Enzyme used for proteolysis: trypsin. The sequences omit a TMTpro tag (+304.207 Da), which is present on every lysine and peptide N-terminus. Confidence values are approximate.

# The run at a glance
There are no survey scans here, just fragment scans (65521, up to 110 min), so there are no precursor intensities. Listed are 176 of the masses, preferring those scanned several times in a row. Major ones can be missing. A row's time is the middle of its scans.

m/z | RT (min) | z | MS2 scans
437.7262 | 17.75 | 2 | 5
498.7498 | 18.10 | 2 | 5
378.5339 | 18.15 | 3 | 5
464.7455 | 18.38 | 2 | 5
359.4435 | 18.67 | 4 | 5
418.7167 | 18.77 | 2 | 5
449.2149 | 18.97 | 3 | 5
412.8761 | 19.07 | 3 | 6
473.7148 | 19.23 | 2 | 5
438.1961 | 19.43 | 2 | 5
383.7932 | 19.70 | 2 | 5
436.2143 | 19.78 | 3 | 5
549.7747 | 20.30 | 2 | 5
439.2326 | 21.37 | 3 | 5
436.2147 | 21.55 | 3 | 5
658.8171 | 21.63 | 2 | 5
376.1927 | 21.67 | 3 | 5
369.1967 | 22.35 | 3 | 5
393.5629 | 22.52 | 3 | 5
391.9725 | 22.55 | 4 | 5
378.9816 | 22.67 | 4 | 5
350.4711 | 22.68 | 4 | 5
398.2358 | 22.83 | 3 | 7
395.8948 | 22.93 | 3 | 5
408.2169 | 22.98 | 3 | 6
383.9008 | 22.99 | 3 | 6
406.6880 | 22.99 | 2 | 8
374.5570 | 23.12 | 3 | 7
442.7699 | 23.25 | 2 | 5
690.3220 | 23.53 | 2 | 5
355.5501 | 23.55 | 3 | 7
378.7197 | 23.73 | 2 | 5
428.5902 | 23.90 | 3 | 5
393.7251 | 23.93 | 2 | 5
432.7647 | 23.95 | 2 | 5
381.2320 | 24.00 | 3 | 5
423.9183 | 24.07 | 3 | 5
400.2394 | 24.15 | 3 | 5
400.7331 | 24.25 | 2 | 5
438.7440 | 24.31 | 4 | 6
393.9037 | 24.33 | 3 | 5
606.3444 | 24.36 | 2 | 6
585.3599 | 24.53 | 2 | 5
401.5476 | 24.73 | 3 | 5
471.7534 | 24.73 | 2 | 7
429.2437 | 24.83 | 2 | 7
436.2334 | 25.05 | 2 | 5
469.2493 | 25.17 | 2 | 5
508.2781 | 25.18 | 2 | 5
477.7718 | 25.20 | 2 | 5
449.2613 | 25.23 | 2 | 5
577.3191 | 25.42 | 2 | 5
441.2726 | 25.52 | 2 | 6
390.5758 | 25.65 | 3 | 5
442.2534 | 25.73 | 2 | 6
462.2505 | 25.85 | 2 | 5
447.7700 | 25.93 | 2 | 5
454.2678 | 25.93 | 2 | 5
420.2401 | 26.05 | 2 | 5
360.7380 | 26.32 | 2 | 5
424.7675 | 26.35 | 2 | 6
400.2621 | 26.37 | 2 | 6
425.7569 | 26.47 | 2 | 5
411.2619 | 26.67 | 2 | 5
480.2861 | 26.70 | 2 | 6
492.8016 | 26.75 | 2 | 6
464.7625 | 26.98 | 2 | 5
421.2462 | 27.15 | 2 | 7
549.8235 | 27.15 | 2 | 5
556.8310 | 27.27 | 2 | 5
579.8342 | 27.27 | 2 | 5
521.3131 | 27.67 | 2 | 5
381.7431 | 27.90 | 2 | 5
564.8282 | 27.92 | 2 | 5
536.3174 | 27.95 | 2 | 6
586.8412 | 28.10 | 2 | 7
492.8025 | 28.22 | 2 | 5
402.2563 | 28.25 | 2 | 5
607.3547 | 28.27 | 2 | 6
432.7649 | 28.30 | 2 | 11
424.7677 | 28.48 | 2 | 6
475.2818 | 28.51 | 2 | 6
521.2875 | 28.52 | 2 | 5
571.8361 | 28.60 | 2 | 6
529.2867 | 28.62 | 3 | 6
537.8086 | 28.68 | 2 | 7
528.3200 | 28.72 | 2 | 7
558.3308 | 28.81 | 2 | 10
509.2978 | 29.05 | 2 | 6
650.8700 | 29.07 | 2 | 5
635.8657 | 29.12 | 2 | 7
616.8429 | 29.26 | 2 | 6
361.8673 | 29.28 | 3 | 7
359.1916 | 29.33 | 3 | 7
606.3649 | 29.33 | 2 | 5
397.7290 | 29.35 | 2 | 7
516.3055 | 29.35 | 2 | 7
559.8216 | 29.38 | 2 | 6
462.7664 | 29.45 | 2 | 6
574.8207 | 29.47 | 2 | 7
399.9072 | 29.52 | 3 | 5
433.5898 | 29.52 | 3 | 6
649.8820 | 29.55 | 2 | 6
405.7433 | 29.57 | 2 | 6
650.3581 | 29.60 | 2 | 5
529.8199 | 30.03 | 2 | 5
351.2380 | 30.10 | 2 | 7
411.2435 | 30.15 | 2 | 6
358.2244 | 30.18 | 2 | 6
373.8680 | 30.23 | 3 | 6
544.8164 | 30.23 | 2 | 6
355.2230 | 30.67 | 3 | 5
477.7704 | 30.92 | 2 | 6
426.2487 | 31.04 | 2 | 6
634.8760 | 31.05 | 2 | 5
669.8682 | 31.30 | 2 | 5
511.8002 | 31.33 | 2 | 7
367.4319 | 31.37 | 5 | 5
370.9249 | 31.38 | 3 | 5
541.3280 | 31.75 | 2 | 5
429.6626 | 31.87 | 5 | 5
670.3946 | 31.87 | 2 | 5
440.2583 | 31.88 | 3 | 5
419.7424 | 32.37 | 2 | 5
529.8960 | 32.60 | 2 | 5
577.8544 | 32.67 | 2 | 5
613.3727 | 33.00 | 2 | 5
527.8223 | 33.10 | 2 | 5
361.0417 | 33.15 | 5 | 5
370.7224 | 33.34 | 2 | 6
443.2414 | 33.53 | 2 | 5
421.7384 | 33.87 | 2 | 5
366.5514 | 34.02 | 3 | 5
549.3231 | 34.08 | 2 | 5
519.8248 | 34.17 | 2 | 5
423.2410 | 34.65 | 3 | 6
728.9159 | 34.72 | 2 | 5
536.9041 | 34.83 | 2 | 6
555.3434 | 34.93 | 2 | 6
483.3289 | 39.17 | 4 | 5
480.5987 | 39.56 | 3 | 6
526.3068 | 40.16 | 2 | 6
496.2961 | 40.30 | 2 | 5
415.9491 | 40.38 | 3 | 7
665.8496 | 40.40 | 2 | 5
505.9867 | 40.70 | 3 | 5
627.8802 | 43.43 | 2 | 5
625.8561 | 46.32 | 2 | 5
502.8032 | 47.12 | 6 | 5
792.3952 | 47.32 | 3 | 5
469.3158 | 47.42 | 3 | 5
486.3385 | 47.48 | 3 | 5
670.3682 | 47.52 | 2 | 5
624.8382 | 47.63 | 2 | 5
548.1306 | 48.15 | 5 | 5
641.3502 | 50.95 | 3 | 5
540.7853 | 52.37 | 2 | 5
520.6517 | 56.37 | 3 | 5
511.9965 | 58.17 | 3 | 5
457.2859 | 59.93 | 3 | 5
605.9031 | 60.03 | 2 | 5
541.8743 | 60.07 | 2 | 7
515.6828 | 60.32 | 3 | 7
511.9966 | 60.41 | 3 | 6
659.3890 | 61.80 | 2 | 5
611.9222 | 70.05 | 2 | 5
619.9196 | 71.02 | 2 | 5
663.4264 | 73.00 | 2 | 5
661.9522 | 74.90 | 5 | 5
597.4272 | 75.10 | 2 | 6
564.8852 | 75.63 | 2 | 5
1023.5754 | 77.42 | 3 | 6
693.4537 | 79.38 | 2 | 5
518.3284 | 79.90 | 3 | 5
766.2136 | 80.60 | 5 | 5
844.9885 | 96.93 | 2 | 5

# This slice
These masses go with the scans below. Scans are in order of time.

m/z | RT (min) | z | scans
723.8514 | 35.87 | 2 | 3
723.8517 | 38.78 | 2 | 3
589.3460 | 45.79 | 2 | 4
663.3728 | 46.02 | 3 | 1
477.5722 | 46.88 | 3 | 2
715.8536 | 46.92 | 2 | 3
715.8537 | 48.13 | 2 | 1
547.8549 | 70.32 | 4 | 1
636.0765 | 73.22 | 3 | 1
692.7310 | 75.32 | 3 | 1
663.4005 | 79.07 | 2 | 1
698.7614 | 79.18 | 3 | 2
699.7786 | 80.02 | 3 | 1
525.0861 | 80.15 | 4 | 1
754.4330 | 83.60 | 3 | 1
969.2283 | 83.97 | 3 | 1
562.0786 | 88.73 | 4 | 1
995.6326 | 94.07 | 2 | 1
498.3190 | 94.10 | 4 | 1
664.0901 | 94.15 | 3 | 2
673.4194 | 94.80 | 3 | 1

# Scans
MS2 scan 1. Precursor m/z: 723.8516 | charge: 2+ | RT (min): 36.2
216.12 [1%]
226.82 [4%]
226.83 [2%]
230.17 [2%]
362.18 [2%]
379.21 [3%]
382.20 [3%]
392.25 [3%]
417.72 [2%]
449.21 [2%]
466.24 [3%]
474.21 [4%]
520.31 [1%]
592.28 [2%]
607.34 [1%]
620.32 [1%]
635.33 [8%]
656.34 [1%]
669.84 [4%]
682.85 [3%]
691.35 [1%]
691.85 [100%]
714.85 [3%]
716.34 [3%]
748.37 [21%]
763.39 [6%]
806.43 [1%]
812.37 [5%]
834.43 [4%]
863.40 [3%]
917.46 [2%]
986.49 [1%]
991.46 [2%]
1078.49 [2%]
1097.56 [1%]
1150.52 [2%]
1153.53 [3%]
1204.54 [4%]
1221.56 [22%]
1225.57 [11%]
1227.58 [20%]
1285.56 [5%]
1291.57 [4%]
Annotation: y3 = 379.21 | y4 = 466.24 | y8 = 812.37 | b1 = 392.25 | b2 = 520.31 | b3 = 635.33 | b5 = 763.39 | b6 = 834.43 | y3-NH3 = 362.18 | y4-NH3 = 449.21 | y6-CH4SO = 620.32 | y7-CH4SO = 691.35 | y8-CH4SO = 748.37 | y9-CH4SO = 863.40 | y10-CH4SO = 991.46 | b7-CH4SO = 917.46 | a3 = 607.34 | a6 = 806.43 | precursor-CH4SO^2+ = 691.85 | precursor-H2O^2+ = 714.85
Assignment: SQN[+0.9840]GAAM[+15.9949]SFGR [99%]

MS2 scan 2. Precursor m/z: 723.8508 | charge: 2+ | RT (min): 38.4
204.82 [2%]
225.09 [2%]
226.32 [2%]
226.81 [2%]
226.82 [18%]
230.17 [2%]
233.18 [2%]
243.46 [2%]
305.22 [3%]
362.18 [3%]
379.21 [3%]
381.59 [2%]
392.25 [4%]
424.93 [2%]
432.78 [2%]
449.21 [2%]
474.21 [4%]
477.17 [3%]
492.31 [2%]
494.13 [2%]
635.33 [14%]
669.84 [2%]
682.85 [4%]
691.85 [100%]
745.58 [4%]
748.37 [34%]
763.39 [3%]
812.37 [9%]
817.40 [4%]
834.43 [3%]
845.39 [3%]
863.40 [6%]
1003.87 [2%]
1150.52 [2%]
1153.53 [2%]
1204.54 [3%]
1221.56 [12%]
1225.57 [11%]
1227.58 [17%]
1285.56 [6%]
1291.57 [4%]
Same precursor as scan 1, but 2 min later. Shared peaks include scan 1's b1, b3, b5, b6, y3 and y8.
Annotation: y3 = 379.21 | y8 = 812.37 | b1 = 392.25 | b3 = 635.33 | b5 = 763.39 | b6 = 834.43 | y3-NH3 = 362.18 | y4-NH3 = 449.21 | y8-CH4SO = 748.37 | y9-CH4SO = 863.40 | b6-NH3 = 817.40 | a2 = 492.31 | precursor-CH4SO^2+ = 691.85 | tag ion = 305.22
Assignment: SQN[+0.9840]GAAM[+15.9949]SFGR [65%]

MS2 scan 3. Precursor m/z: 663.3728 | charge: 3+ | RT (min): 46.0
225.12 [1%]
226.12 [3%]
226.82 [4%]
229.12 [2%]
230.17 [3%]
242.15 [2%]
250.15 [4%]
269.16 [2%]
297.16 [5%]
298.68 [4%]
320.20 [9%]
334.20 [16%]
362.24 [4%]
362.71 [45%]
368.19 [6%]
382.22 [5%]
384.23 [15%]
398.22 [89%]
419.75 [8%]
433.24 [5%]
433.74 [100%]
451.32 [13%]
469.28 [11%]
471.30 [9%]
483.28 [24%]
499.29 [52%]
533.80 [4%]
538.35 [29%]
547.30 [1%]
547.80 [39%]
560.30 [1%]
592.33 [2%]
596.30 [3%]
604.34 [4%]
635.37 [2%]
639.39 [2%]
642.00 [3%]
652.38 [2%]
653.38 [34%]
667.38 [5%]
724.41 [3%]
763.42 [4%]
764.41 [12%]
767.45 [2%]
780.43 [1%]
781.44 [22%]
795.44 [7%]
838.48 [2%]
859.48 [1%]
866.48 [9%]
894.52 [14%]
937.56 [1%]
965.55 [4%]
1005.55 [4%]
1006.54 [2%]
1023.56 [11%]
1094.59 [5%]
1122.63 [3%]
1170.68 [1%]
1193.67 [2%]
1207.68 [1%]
Annotation: y1 = 451.32 | y2 = 538.35 | y3 = 653.38 | y4 = 781.44 | y5 = 894.52 | y6 = 1023.56 | y7 = 1122.63 | y8 = 1193.67 | b1 = 362.24 | b2 = 499.29 | b2^2+ = 250.15 | b3^2+ = 298.68 | b4 = 667.38 | b4^2+ = 334.20 | b5 = 724.41 | b5^2+ = 362.71 | b6 = 795.44 | b6^2+ = 398.22 | b7 = 866.48 | b7^2+ = 433.74 | b8 = 965.55 | b8^2+ = 483.28 | b9 = 1094.59 | b9^2+ = 547.80 | b10 = 1207.68 | b10^2+ = 604.34 | y3-H2O = 635.37 | y4-H2O = 763.42 | y4-NH3 = 764.41 | y4-H2O^2+ = 382.22 | y6-H2O = 1005.55 | y6-NH3 = 1006.54 | a2 = 471.30 | a4 = 639.39 | a6 = 767.45 | a7 = 838.48 | internal PAG = 226.12 | internal VE = 229.12 | internal LQ = 242.15 | internal PAGA = 297.16 | internal PAGAA = 368.19
Assignment: GHPAGAAVELQDSK [99%]

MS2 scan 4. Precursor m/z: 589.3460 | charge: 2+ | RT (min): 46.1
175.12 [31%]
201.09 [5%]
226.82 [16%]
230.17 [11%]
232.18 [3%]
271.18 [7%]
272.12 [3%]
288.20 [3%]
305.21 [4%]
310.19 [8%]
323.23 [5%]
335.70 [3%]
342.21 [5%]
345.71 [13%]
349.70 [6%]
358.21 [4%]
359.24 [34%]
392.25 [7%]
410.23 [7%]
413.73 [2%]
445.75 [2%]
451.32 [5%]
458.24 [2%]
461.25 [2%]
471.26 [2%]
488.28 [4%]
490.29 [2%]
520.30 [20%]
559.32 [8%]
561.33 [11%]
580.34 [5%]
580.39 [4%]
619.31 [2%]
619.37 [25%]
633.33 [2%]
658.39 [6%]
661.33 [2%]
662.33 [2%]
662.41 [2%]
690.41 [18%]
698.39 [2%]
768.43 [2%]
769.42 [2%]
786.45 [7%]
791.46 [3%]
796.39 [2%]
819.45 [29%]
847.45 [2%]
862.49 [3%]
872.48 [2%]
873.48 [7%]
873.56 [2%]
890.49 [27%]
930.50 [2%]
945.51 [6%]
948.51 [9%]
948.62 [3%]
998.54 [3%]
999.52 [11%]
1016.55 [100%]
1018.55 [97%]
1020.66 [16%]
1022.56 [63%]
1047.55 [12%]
Annotation: y1 = 175.12 | y2 = 288.20 | y3 = 359.24 | y4 = 488.28 | y5 = 559.32 | y6 = 658.39 | y7 = 786.45 | b1 = 392.25 | b2 = 520.30 | b3 = 619.37 | b4 = 690.41 | b5 = 819.45 | b6 = 890.49 | y2-NH3 = 271.18 | y3-NH3 = 342.21 | y4-NH3 = 471.26 | y7-H2O = 768.43 | y7-NH3 = 769.42 | b6-H2O = 872.48 | a6 = 862.49 | precursor-H2O^2+ = 580.34 | internal AEA = 272.12 | tag ion = 305.21
Assignment: SQVAEALR [99%]

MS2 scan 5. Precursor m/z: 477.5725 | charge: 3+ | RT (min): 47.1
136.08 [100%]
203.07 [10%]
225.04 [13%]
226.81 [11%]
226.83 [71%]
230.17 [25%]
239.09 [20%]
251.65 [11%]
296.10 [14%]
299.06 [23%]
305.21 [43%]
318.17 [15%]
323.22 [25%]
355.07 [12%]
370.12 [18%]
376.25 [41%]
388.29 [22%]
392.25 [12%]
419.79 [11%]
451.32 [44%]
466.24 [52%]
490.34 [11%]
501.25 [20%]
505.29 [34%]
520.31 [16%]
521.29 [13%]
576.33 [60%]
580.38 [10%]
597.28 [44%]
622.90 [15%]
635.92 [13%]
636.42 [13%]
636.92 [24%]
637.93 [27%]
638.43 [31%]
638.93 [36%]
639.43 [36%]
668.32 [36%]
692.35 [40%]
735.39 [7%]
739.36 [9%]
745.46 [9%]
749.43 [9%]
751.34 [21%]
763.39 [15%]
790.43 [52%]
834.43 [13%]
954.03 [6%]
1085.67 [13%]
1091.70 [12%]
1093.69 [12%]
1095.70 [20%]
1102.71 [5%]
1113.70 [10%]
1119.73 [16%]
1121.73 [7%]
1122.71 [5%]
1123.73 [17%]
Relative to scan 1, the neutral mass is about 15.99 Da lighter. The peaks in common include scan 1's b1, b2, b5, b6 and y4.
Annotation: y4 = 466.24 | y5 = 597.28 | y6 = 668.32 | y7 = 739.36 | b1 = 392.25 | b2 = 520.31 | b4 = 692.35 | b5 = 763.39 | b6 = 834.43 | a5 = 735.39 | tag ion = 305.21
Assignment: SQN[+0.9840]GAAMSFGR [85%] or SQ[+0.9840]NGAAMSFGR [15%]

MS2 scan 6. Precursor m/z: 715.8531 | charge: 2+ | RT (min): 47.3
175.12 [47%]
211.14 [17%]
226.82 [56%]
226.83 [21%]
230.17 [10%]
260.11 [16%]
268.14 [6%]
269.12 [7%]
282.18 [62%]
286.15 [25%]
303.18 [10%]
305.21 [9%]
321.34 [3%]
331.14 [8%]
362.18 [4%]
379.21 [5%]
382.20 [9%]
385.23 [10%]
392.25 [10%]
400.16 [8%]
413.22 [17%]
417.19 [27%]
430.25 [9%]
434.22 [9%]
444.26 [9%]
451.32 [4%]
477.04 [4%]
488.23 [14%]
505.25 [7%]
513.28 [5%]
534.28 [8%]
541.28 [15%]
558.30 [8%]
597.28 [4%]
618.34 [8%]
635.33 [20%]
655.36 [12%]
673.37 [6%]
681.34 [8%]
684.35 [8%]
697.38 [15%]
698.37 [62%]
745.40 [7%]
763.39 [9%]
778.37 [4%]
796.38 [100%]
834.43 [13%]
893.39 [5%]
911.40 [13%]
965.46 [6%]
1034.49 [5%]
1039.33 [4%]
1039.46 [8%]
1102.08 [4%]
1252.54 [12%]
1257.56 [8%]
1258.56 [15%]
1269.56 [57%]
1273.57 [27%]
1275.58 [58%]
Same neutral mass as scan 5, at another charge and at about the same time. The peaks in common include that scan's b1, b5, b6 and y5.
Annotation: y1 = 175.12 | y3 = 379.21 | y5 = 597.28 | y8 = 796.38 | y9 = 911.40 | y10 = 1039.46 | b1 = 392.25 | b3 = 635.33 | b5 = 763.39 | b6 = 834.43 | b7 = 965.46 | y3-NH3 = 362.18 | y8-H2O = 778.37 | y9-H2O = 893.39 | b8-H2O = 1034.49 | internal GAAM = 331.14 | tag ion = 305.21
Assignment: SQN[+0.9840]GAAMSFGR [99%]

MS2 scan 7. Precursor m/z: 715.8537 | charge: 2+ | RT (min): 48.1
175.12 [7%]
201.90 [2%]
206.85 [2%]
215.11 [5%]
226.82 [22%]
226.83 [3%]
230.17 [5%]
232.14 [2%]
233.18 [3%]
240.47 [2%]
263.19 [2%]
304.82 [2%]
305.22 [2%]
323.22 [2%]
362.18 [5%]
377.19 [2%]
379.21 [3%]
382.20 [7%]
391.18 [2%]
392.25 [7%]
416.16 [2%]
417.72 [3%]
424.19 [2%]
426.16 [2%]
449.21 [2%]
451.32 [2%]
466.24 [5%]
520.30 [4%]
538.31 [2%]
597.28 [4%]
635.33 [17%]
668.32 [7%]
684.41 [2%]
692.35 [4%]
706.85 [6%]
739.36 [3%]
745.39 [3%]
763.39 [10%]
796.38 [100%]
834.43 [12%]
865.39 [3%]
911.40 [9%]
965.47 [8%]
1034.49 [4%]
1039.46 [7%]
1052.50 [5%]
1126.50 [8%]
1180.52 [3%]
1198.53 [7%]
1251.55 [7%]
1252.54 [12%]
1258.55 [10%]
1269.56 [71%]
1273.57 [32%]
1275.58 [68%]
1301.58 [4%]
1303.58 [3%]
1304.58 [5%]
The same precursor as scan 6. The peaks in common include that scan's b6, b7, y1, y3, y5, y8, y9 and y10.
Annotation: y1 = 175.12 | y2 = 232.14 | y3 = 379.21 | y4 = 466.24 | y5 = 597.28 | y6 = 668.32 | y7 = 739.36 | y8 = 796.38 | y9 = 911.40 | y10 = 1039.46 | b1 = 392.25 | b2 = 520.30 | b3 = 635.33 | b4 = 692.35 | b5 = 763.39 | b6 = 834.43 | b7 = 965.47 | b8 = 1052.50 | y2-NH3 = 215.11 | y3-NH3 = 362.18 | y4-NH3 = 449.21 | b8-H2O = 1034.49 | precursor-H2O^2+ = 706.85 | tag ion = 305.22
Assignment: SQN[+0.9840]GAAMSFGR [99%]

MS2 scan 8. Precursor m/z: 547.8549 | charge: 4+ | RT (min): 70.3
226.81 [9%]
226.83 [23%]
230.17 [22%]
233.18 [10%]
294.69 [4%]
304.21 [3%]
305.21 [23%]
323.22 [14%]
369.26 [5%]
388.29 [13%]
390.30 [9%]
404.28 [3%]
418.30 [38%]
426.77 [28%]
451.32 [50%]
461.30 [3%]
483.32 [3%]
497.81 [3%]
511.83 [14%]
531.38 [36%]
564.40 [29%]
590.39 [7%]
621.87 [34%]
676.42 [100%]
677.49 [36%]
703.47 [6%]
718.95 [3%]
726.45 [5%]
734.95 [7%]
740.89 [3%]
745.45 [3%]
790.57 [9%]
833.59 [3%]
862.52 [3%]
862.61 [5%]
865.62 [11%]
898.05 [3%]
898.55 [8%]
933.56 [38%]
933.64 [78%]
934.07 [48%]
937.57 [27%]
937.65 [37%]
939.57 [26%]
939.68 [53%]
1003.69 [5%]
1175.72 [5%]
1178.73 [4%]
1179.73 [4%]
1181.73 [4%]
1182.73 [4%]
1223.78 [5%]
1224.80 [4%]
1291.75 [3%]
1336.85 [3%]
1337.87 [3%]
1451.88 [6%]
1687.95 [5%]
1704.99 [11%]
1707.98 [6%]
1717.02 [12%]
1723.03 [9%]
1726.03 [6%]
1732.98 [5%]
Annotation: y2^2+ = 304.21 | y4 = 833.59 | y6 = 1003.69 | y8 = 1223.78 | y9 = 1336.85 | y10 = 1451.88 | y10^2+ = 726.45 | b1^2+ = 369.26 | b2^2+ = 426.77 | b3^2+ = 483.32 | b4^2+ = 511.83 | b6^2+ = 621.87 | b8^2+ = 734.95 | y2-NH3 = 590.39 | y3-NH3 = 703.47 | tag ion = 305.21
Assignment: KDLGYGLLLKR [90%]

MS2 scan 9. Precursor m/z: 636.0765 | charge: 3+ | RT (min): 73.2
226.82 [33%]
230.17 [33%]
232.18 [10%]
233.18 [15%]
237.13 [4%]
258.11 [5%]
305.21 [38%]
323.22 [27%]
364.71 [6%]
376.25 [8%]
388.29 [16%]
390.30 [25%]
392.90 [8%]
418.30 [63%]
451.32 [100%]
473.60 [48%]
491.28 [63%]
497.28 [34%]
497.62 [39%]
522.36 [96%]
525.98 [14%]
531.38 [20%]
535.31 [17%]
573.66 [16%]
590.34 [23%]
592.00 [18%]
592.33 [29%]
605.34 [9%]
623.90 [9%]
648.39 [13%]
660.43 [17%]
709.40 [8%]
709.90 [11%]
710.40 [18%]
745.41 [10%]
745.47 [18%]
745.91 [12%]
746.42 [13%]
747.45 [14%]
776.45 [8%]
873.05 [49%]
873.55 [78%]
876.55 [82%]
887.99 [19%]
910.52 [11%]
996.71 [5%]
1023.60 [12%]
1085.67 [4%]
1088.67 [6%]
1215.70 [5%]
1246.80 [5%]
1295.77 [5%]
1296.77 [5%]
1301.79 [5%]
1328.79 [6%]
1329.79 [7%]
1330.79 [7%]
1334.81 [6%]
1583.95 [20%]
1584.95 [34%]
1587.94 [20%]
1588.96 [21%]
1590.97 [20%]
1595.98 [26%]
Annotation: y1 = 451.32 | y5 = 1246.80 | y5^2+ = 623.90 | b1 = 418.30 | b2 = 531.38 | b3 = 660.43 | b4 = 747.45 | b5 = 910.52 | b6 = 1023.60 | a1 = 390.30 | tag ion = 305.21
Assignment: IIESYLKK [99%]

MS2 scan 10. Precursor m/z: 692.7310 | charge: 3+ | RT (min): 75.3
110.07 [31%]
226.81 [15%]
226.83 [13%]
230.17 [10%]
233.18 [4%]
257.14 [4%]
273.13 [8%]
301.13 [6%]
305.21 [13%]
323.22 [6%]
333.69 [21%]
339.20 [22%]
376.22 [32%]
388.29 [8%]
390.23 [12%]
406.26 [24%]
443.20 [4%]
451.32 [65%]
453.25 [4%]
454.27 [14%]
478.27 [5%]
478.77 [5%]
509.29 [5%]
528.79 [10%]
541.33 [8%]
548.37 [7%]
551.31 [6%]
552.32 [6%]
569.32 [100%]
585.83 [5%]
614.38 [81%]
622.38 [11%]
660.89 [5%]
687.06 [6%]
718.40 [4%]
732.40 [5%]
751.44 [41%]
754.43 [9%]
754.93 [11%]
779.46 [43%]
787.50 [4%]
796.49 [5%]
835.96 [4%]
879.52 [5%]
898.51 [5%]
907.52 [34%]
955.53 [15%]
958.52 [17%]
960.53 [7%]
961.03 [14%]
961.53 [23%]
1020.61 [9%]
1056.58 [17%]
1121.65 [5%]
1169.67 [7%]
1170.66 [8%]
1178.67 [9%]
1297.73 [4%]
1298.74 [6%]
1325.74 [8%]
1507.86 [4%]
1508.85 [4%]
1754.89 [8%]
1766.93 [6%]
Annotation: y1 = 451.32 | y2 = 614.38 | y3 = 751.44 | y3^2+ = 376.22 | y4 = 898.51 | y5 = 955.53 | y5^2+ = 478.27 | y6 = 1056.58 | y6^2+ = 528.79 | y7 = 1169.67 | y8 = 1297.73 | y10 = 1507.86 | y10^2+ = 754.43 | y11^2+ = 835.96 | b1 = 406.26 | b2 = 569.32 | b4 = 779.46 | b5 = 907.52 | b6 = 1020.61 | b7 = 1121.65 | b8 = 1178.67 | b9 = 1325.74 | b2-H2O = 551.31 | a2 = 541.33 | a5 = 879.52 | precursor-NH3^3+ = 687.06 | internal HY-CO = 273.13 | internal HY = 301.13 | internal PLQ = 339.20 | internal TGFH = 443.20 | immonium H = 110.07 | tag ion = 305.21 | y5^2+ isotope = 478.77 | y10^2+ isotope = 754.93
Assignment: TYPLQLTGFHYK [99%]

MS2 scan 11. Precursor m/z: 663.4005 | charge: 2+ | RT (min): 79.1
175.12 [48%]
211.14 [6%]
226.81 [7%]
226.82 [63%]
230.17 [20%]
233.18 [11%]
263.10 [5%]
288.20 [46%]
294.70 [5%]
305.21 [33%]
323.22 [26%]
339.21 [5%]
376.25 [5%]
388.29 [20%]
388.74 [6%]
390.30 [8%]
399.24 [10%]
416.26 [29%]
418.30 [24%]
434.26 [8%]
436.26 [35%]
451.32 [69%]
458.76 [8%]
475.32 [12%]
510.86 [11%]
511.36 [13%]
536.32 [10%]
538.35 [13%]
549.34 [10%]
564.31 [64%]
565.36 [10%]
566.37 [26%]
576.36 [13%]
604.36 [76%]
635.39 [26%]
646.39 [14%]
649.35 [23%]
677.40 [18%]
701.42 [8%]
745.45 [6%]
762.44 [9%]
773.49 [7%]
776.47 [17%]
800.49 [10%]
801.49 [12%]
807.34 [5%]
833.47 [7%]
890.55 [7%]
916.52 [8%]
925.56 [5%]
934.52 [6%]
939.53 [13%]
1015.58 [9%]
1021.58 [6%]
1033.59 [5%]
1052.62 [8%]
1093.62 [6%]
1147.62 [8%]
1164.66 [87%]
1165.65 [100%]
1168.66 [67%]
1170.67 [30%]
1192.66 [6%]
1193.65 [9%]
Annotation: y1 = 175.12 | y7 = 890.55 | b1 = 436.26 | b2 = 549.34 | b3 = 677.40 | b4 = 776.47 | b5 = 939.53 | b6 = 1052.62 | tag ion = 305.21
Assignment: MLQVYLVR [90%]

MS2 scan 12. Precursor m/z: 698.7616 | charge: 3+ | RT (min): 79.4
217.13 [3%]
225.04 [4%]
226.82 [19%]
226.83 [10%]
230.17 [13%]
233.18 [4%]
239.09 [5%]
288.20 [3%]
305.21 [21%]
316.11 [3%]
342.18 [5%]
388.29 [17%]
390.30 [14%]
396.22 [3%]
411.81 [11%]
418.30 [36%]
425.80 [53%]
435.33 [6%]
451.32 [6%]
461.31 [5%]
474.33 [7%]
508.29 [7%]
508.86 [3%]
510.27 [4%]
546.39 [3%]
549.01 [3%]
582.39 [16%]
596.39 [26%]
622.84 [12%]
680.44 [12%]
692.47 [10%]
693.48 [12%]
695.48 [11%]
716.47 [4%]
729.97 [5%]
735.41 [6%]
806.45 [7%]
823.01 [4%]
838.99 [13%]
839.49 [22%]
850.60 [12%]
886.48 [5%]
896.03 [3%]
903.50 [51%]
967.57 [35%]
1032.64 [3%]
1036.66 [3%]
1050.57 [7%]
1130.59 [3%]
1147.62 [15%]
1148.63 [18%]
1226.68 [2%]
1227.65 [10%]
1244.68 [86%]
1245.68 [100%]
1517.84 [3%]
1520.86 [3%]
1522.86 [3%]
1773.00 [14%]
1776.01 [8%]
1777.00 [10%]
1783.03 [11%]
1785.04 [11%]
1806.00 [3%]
Annotation: y2 = 288.20 | y4 = 508.29 | y6 = 735.41 | y7 = 806.45 | y8 = 903.50 | y9 = 1050.57 | y10 = 1147.62 | y11 = 1244.68 | y11^2+ = 622.84 | y12^2+ = 838.99 | b1 = 418.30 | b2 = 850.60 | b2^2+ = 425.80 | b3^2+ = 474.33 | b5^2+ = 596.39 | b7^2+ = 680.44 | b8^2+ = 729.97 | y8-NH3 = 886.48 | y10-NH3 = 1130.59 | y11-NH3 = 1227.65 | a1 = 390.30 | internal PPF = 342.18 | internal PAVQ = 396.22 | internal PPFPA = 510.27 | tag ion = 305.21 | y12^2+ isotope = 839.49 | y10 isotope = 1148.63 | y11 isotope = 1245.68
Assignment: LKPPFPAVQGYLR [99%]

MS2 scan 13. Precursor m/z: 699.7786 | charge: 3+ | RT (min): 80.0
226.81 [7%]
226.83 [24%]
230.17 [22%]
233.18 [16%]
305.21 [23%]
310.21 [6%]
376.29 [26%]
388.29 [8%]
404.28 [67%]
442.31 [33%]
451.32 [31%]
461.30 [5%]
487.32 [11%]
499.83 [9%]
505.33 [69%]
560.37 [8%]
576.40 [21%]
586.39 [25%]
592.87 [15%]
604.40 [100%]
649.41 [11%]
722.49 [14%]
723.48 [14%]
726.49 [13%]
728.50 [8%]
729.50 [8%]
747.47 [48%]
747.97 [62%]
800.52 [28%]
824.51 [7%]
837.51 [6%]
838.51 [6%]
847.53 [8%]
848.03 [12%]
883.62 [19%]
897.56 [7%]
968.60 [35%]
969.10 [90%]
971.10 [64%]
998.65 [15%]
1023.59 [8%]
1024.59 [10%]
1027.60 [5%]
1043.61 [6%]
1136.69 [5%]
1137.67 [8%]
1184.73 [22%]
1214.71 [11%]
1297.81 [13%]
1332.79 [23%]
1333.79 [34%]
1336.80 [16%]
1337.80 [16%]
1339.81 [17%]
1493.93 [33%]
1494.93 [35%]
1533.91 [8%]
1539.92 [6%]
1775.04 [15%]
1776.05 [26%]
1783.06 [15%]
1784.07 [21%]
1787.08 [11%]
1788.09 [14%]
Annotation: y1 = 451.32 | y2 = 883.62 | y2^2+ = 442.31 | y3 = 998.65 | y3^2+ = 499.83 | y4 = 1184.73 | y4^2+ = 592.87 | y5 = 1297.81 | y5^2+ = 649.41 | y7 = 1493.93 | y7^2+ = 747.47 | y9^2+ = 847.53 | b1 = 404.28 | b2 = 505.33 | b3 = 604.40 | b5 = 800.52 | b8 = 1214.71 | b2-H2O = 487.32 | b3-H2O = 586.39 | a1 = 376.29 | a3 = 576.40 | internal PVL = 310.21 | internal PVLWDK = 1043.61 | tag ion = 305.21 | y7^2+ isotope = 747.97 | y9^2+ isotope = 848.03 | y7 isotope = 1494.93
Assignment: VTVPVLWDKK [99%]

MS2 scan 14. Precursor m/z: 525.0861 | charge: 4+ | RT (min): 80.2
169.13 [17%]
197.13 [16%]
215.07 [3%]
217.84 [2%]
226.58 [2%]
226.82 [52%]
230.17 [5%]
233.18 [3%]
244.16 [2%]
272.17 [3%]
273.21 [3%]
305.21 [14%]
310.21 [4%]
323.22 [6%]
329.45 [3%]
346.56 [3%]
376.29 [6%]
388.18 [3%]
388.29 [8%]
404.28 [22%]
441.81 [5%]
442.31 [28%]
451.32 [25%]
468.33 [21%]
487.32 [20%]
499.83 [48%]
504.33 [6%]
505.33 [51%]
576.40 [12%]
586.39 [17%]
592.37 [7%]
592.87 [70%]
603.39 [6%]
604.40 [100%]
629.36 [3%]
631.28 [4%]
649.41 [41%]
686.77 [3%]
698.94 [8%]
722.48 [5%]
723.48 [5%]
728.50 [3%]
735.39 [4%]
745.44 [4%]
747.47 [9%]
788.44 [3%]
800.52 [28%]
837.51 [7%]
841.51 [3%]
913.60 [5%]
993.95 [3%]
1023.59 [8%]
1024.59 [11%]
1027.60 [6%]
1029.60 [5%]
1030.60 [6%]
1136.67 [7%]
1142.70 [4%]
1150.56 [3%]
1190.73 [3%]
The same neutral mass as scan 13, at another charge and at about the same time. Shared peaks include that scan's b3, b5, y1, y2^2+, y3^2+, y4^2+, y5^2+ and y7^2+.
Annotation: y1 = 451.32 | y2^2+ = 442.31 | y3^2+ = 499.83 | y4^2+ = 592.87 | y5^2+ = 649.41 | y6^2+ = 698.94 | y7^2+ = 747.47 | b1 = 404.28 | b2 = 505.33 | b3 = 604.40 | b5 = 800.52 | b6 = 913.60 | b2-H2O = 487.32 | b3-H2O = 586.39 | a1 = 376.29 | a3 = 576.40 | internal VP-CO = 169.13 | internal VP = 197.13 | internal PVL = 310.21 | tag ion = 305.21
Assignment: VTVPVLWDKK [99%]

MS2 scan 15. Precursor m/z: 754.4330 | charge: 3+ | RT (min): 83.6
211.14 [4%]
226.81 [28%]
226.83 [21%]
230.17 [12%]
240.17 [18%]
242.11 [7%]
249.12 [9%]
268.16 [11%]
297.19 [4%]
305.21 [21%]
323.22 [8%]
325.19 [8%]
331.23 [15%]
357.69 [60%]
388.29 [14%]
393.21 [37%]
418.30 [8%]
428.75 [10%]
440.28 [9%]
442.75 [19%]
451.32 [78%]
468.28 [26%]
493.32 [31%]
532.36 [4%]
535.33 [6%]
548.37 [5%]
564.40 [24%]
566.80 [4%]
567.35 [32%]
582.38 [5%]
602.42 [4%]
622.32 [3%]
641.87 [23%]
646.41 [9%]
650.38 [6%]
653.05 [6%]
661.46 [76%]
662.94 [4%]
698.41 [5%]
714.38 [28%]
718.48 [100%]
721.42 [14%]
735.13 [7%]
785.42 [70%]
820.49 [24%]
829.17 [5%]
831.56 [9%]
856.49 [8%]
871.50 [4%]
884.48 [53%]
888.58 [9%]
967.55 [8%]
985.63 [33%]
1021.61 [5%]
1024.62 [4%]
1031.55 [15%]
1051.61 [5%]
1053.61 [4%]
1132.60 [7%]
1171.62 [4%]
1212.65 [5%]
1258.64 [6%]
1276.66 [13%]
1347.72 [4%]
Annotation: y1 = 451.32 | y2 = 564.40 | y3 = 661.46 | y3^2+ = 331.23 | y4 = 718.48 | y5 = 831.56 | y6 = 888.58 | y7 = 985.63 | y7^2+ = 493.32 | b1 = 468.28 | b2 = 567.35 | b3 = 714.38 | b4 = 785.42 | b5 = 884.48 | b6 = 1031.55 | b7 = 1132.60 | b9 = 1276.66 | b3-CH4SO = 650.38 | b4-CH4SO = 721.42 | b5-CH4SO = 820.49 | b6-CH4SO = 967.55 | b8-H2O = 1171.62 | b9-CH4SO = 1212.65 | b9-H2O = 1258.64 | a1 = 440.28 | a5 = 856.49 | internal PL = 211.14 | internal GSP = 242.11 | internal FT = 249.12 | internal PGI = 268.16 | internal PGIG = 325.19 | tag ion = 305.21
Assignment: YVM[+15.9949]AVFTGSPGIGPLK [99%]

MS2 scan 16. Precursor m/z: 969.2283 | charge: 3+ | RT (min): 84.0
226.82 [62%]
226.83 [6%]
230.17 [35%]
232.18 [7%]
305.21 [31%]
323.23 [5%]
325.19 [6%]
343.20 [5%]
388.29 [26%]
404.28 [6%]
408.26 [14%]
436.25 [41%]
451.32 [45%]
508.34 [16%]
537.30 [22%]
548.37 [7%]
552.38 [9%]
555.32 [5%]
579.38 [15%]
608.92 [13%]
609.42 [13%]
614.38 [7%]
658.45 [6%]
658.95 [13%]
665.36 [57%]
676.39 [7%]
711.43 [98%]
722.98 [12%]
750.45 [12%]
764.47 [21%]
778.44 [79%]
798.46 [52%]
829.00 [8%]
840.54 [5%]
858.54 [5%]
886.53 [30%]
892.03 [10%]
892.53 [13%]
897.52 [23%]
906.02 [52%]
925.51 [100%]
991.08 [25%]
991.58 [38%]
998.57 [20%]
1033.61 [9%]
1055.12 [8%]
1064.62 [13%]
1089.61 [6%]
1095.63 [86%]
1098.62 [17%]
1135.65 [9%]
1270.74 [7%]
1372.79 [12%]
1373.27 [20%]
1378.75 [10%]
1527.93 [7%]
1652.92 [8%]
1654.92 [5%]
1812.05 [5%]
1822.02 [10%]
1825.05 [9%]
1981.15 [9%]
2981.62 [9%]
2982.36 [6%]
Annotation: y1 = 451.32 | y2 = 614.38 | y3 = 711.43 | y4 = 798.46 | y7 = 1095.63 | y8 = 1527.93 | y8^2+ = 764.47 | y9^2+ = 829.00 | y12 = 1981.15 | y12^2+ = 991.08 | y13^2+ = 1064.62 | b1 = 436.25 | b2 = 537.30 | b3 = 665.36 | b4 = 778.44 | b5 = 925.51 | b7 = 1135.65 | b9 = 1378.75 | b10^2+ = 906.02 | b10-NH3^2+ = 897.52 | b14-NH3^2+ = 1089.61 | a1 = 408.26 | a4 = 750.45 | internal PLN = 325.19 | internal TQL = 343.20 | internal NEK = 676.39 | internal PLNEK = 886.53 | tag ion = 305.21 | y12^2+ isotope = 991.58
Assignment: MTQLFPLNEKPSLSPYK [99%]

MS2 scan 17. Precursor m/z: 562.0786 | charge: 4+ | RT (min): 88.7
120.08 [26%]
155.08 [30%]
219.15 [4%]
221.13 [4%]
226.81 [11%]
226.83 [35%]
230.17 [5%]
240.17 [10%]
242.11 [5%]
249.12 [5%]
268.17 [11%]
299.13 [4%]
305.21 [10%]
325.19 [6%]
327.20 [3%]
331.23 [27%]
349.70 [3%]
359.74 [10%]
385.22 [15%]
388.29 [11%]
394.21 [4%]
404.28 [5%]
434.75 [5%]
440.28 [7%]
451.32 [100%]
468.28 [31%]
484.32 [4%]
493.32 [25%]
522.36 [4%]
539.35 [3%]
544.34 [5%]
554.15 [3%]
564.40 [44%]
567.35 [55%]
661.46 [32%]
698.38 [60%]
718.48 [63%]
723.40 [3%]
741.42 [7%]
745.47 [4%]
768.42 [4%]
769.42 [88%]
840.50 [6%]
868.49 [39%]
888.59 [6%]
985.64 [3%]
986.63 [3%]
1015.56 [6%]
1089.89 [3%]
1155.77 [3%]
Relative to scan 15, the neutral mass is about 15.99 Da lighter. Recurring here: scan 15's y1, y2, y3, y3^2+, y4, y6, y7 and y7^2+. Shifted by that mass: scan 15's b3 to 698.38, b4 to 769.42, b5 to 868.49, b6 to 1015.56.
Annotation: y1 = 451.32 | y2 = 564.40 | y3 = 661.46 | y3^2+ = 331.23 | y4 = 718.48 | y4^2+ = 359.74 | y6 = 888.59 | y7 = 985.64 | y7^2+ = 493.32 | b1 = 468.28 | b2 = 567.35 | b3 = 698.38 | b4 = 769.42 | b5 = 868.49 | b6 = 1015.56 | a1 = 440.28 | a2 = 539.35 | a4 = 741.42 | a5 = 840.50 | internal PG = 155.08 | internal FT-CO = 221.13 | internal GSP = 242.11 | internal FT = 249.12 | internal PGI = 268.17 | internal GSPG = 299.13 | internal PGIG = 325.19 | immonium F = 120.08 | tag ion = 305.21
Assignment: YVMAVFTGSPGIGPLK [99%]

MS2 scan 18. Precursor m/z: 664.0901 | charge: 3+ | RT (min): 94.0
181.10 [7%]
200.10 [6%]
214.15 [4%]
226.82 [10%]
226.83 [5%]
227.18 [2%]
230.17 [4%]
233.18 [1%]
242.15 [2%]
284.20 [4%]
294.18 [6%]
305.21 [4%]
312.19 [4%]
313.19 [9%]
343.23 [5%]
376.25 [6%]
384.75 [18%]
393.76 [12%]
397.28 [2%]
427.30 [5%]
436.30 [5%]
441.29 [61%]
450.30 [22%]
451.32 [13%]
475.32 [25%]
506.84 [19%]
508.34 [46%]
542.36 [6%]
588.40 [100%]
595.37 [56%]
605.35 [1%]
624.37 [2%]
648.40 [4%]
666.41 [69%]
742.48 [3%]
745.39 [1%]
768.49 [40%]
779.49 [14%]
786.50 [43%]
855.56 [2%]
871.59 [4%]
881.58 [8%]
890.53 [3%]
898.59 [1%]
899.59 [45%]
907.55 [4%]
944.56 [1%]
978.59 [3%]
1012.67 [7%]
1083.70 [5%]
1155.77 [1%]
Annotation: y1 = 451.32 | y2 = 508.34 | y3 = 595.37 | y4 = 666.41 | y5 = 779.49 | y6 = 907.55 | y7 = 978.59 | b1 = 376.25 | b2 = 475.32 | b3 = 588.40 | b5 = 786.50 | b6 = 899.59 | b7 = 1012.67 | b8 = 1083.70 | y4-H2O = 648.40 | y6-NH3 = 890.53 | b5-H2O = 768.49 | b6-H2O = 881.58 | a6 = 871.59 | internal AQ = 200.10 | internal QI-CO = 214.15 | internal II = 227.18 | internal QI = 242.15 | internal IPT-H2O = 294.18 | internal IPT = 312.19 | internal IAQ = 313.19 | internal PTIIAQ = 624.37 | tag ion = 305.21
Assignment: AVIPTIIAQIASGK [99%]

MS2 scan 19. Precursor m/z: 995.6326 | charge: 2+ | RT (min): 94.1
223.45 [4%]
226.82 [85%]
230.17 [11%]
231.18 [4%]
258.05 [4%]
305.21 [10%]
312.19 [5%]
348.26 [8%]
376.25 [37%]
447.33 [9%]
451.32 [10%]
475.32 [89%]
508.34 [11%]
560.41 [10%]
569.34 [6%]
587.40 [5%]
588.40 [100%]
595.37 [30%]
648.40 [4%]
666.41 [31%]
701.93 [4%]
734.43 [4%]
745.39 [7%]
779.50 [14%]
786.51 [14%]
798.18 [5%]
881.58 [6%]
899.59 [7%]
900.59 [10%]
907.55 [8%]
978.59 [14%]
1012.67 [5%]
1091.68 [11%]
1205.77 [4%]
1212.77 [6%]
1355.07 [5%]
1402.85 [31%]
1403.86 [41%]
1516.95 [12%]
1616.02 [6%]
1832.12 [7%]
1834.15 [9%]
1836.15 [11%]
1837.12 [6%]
Same neutral mass as scan 18, at another charge and at about the same time. The peaks in common include scan 18's b7, y1, y2, y3, y4, y5, y6 and y7.
Annotation: y1 = 451.32 | y2 = 508.34 | y3 = 595.37 | y4 = 666.41 | y5 = 779.50 | y6 = 907.55 | y7 = 978.59 | y8 = 1091.68 | y11 = 1402.85 | y11^2+ = 701.93 | b1 = 376.25 | b2 = 475.32 | b3 = 588.40 | b5 = 786.51 | b6 = 899.59 | b7 = 1012.67 | y4-H2O = 648.40 | b6-H2O = 881.58 | a1 = 348.26 | a2 = 447.33 | a3 = 560.41 | internal IPT = 312.19 | tag ion = 305.21 | y11 isotope = 1403.86
Assignment: AVIPTIIAQIASGK [99%]

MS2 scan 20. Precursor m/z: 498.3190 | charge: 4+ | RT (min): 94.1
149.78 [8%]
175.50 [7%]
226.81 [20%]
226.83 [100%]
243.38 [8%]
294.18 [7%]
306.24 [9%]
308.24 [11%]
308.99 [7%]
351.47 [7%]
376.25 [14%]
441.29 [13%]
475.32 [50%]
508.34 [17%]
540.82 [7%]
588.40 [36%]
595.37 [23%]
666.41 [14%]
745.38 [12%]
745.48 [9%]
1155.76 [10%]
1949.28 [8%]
The same neutral mass as scan 18, at another charge and at about the same time. Recurring here: scan 18's b1, b2, b3, y2, y3 and y4.
Annotation: y2 = 508.34 | y3 = 595.37 | y4 = 666.41 | b1 = 376.25 | b2 = 475.32 | b3 = 588.40
Assignment: AVIPTIIAQIASGK [90%]

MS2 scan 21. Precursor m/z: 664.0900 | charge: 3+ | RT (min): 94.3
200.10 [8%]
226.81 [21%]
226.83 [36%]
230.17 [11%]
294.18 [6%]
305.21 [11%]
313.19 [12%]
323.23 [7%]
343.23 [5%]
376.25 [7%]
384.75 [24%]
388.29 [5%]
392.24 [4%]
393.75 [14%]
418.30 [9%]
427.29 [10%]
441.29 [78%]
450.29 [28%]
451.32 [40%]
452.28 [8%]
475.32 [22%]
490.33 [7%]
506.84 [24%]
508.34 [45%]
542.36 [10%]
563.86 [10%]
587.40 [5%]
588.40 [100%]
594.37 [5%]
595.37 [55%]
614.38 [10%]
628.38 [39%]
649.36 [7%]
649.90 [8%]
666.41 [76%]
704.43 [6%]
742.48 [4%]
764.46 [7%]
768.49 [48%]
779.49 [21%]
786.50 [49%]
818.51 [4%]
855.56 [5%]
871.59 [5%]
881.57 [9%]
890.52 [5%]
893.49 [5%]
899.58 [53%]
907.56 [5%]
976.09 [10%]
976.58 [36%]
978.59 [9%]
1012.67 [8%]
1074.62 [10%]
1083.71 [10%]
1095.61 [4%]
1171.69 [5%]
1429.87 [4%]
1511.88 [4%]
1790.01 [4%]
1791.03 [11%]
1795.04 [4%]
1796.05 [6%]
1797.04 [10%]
Same precursor as scan 18 and at about the same time. The peaks in common include scan 18's b8, y1, y2, y3, y4, y5, y6 and y7.
Annotation: y1 = 451.32 | y2 = 508.34 | y3 = 595.37 | y4 = 666.41 | y5 = 779.49 | y6 = 907.56 | y7 = 978.59 | b1 = 376.25 | b2 = 475.32 | b3 = 588.40 | b5 = 786.50 | b6 = 899.58 | b7 = 1012.67 | b8 = 1083.71 | y2-H2O = 490.33 | y6-NH3 = 890.52 | y9-NH3^2+ = 594.37 | b5-H2O = 768.49 | b6-H2O = 881.57 | a6 = 871.59 | internal AQ = 200.10 | internal IAQ = 313.19 | tag ion = 305.21
Assignment: AVIPTIIAQIASGK [99%]

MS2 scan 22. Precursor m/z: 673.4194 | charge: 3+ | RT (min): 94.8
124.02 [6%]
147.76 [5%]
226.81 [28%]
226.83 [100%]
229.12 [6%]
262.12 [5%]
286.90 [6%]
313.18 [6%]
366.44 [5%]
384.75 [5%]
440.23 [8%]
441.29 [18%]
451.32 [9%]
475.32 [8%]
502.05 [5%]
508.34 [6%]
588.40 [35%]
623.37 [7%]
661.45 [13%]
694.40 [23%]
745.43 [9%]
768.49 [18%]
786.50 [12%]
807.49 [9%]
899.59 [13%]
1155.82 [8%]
Compared with scan 19, the neutral mass is about 27.99 Da heavier. The peaks in common include scan 19's b2, b3, b5, b6, y1 and y2. Moved by the same mass: that scan's y3 to 623.37, y4 to 694.40, y5 to 807.49.
Annotation: y1 = 451.32 | y2 = 508.34 | y3 = 623.37 | y4 = 694.40 | y5 = 807.49 | b2 = 475.32 | b3 = 588.40 | b5 = 786.50 | b6 = 899.59 | b5-H2O = 768.49 | internal IAQ = 313.18
Assignment: AVIPTIIAQIAS[+27.9949]GK [90%]

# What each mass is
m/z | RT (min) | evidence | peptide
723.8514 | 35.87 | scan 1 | SQN[+0.9840]GAAM[+15.9949]SFGR
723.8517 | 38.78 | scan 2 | SQN[+0.9840]GAAM[+15.9949]SFGR (uncertain)
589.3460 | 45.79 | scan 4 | SQVAEALR
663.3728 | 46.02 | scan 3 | GHPAGAAVELQDSK
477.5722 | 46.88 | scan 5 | SQN[+0.9840]GAAMSFGR (site uncertain)
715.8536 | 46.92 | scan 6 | SQN[+0.9840]GAAMSFGR
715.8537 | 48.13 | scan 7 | SQN[+0.9840]GAAMSFGR
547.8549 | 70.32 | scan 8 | KDLGYGLLLKR
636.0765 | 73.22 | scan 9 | IIESYLKK
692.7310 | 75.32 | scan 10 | TYPLQLTGFHYK
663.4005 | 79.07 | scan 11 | MLQVYLVR
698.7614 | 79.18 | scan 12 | LKPPFPAVQGYLR
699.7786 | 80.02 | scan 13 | VTVPVLWDKK
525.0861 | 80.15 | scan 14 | VTVPVLWDKK
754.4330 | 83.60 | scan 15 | YVM[+15.9949]AVFTGSPGIGPLK
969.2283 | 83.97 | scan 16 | MTQLFPLNEKPSLSPYK
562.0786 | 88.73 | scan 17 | YVMAVFTGSPGIGPLK
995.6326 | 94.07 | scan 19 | AVIPTIIAQIASGK
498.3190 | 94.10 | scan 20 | AVIPTIIAQIASGK
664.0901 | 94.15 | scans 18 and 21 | AVIPTIIAQIASGK
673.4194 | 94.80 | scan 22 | AVIPTIIAQIAS[+27.9949]GK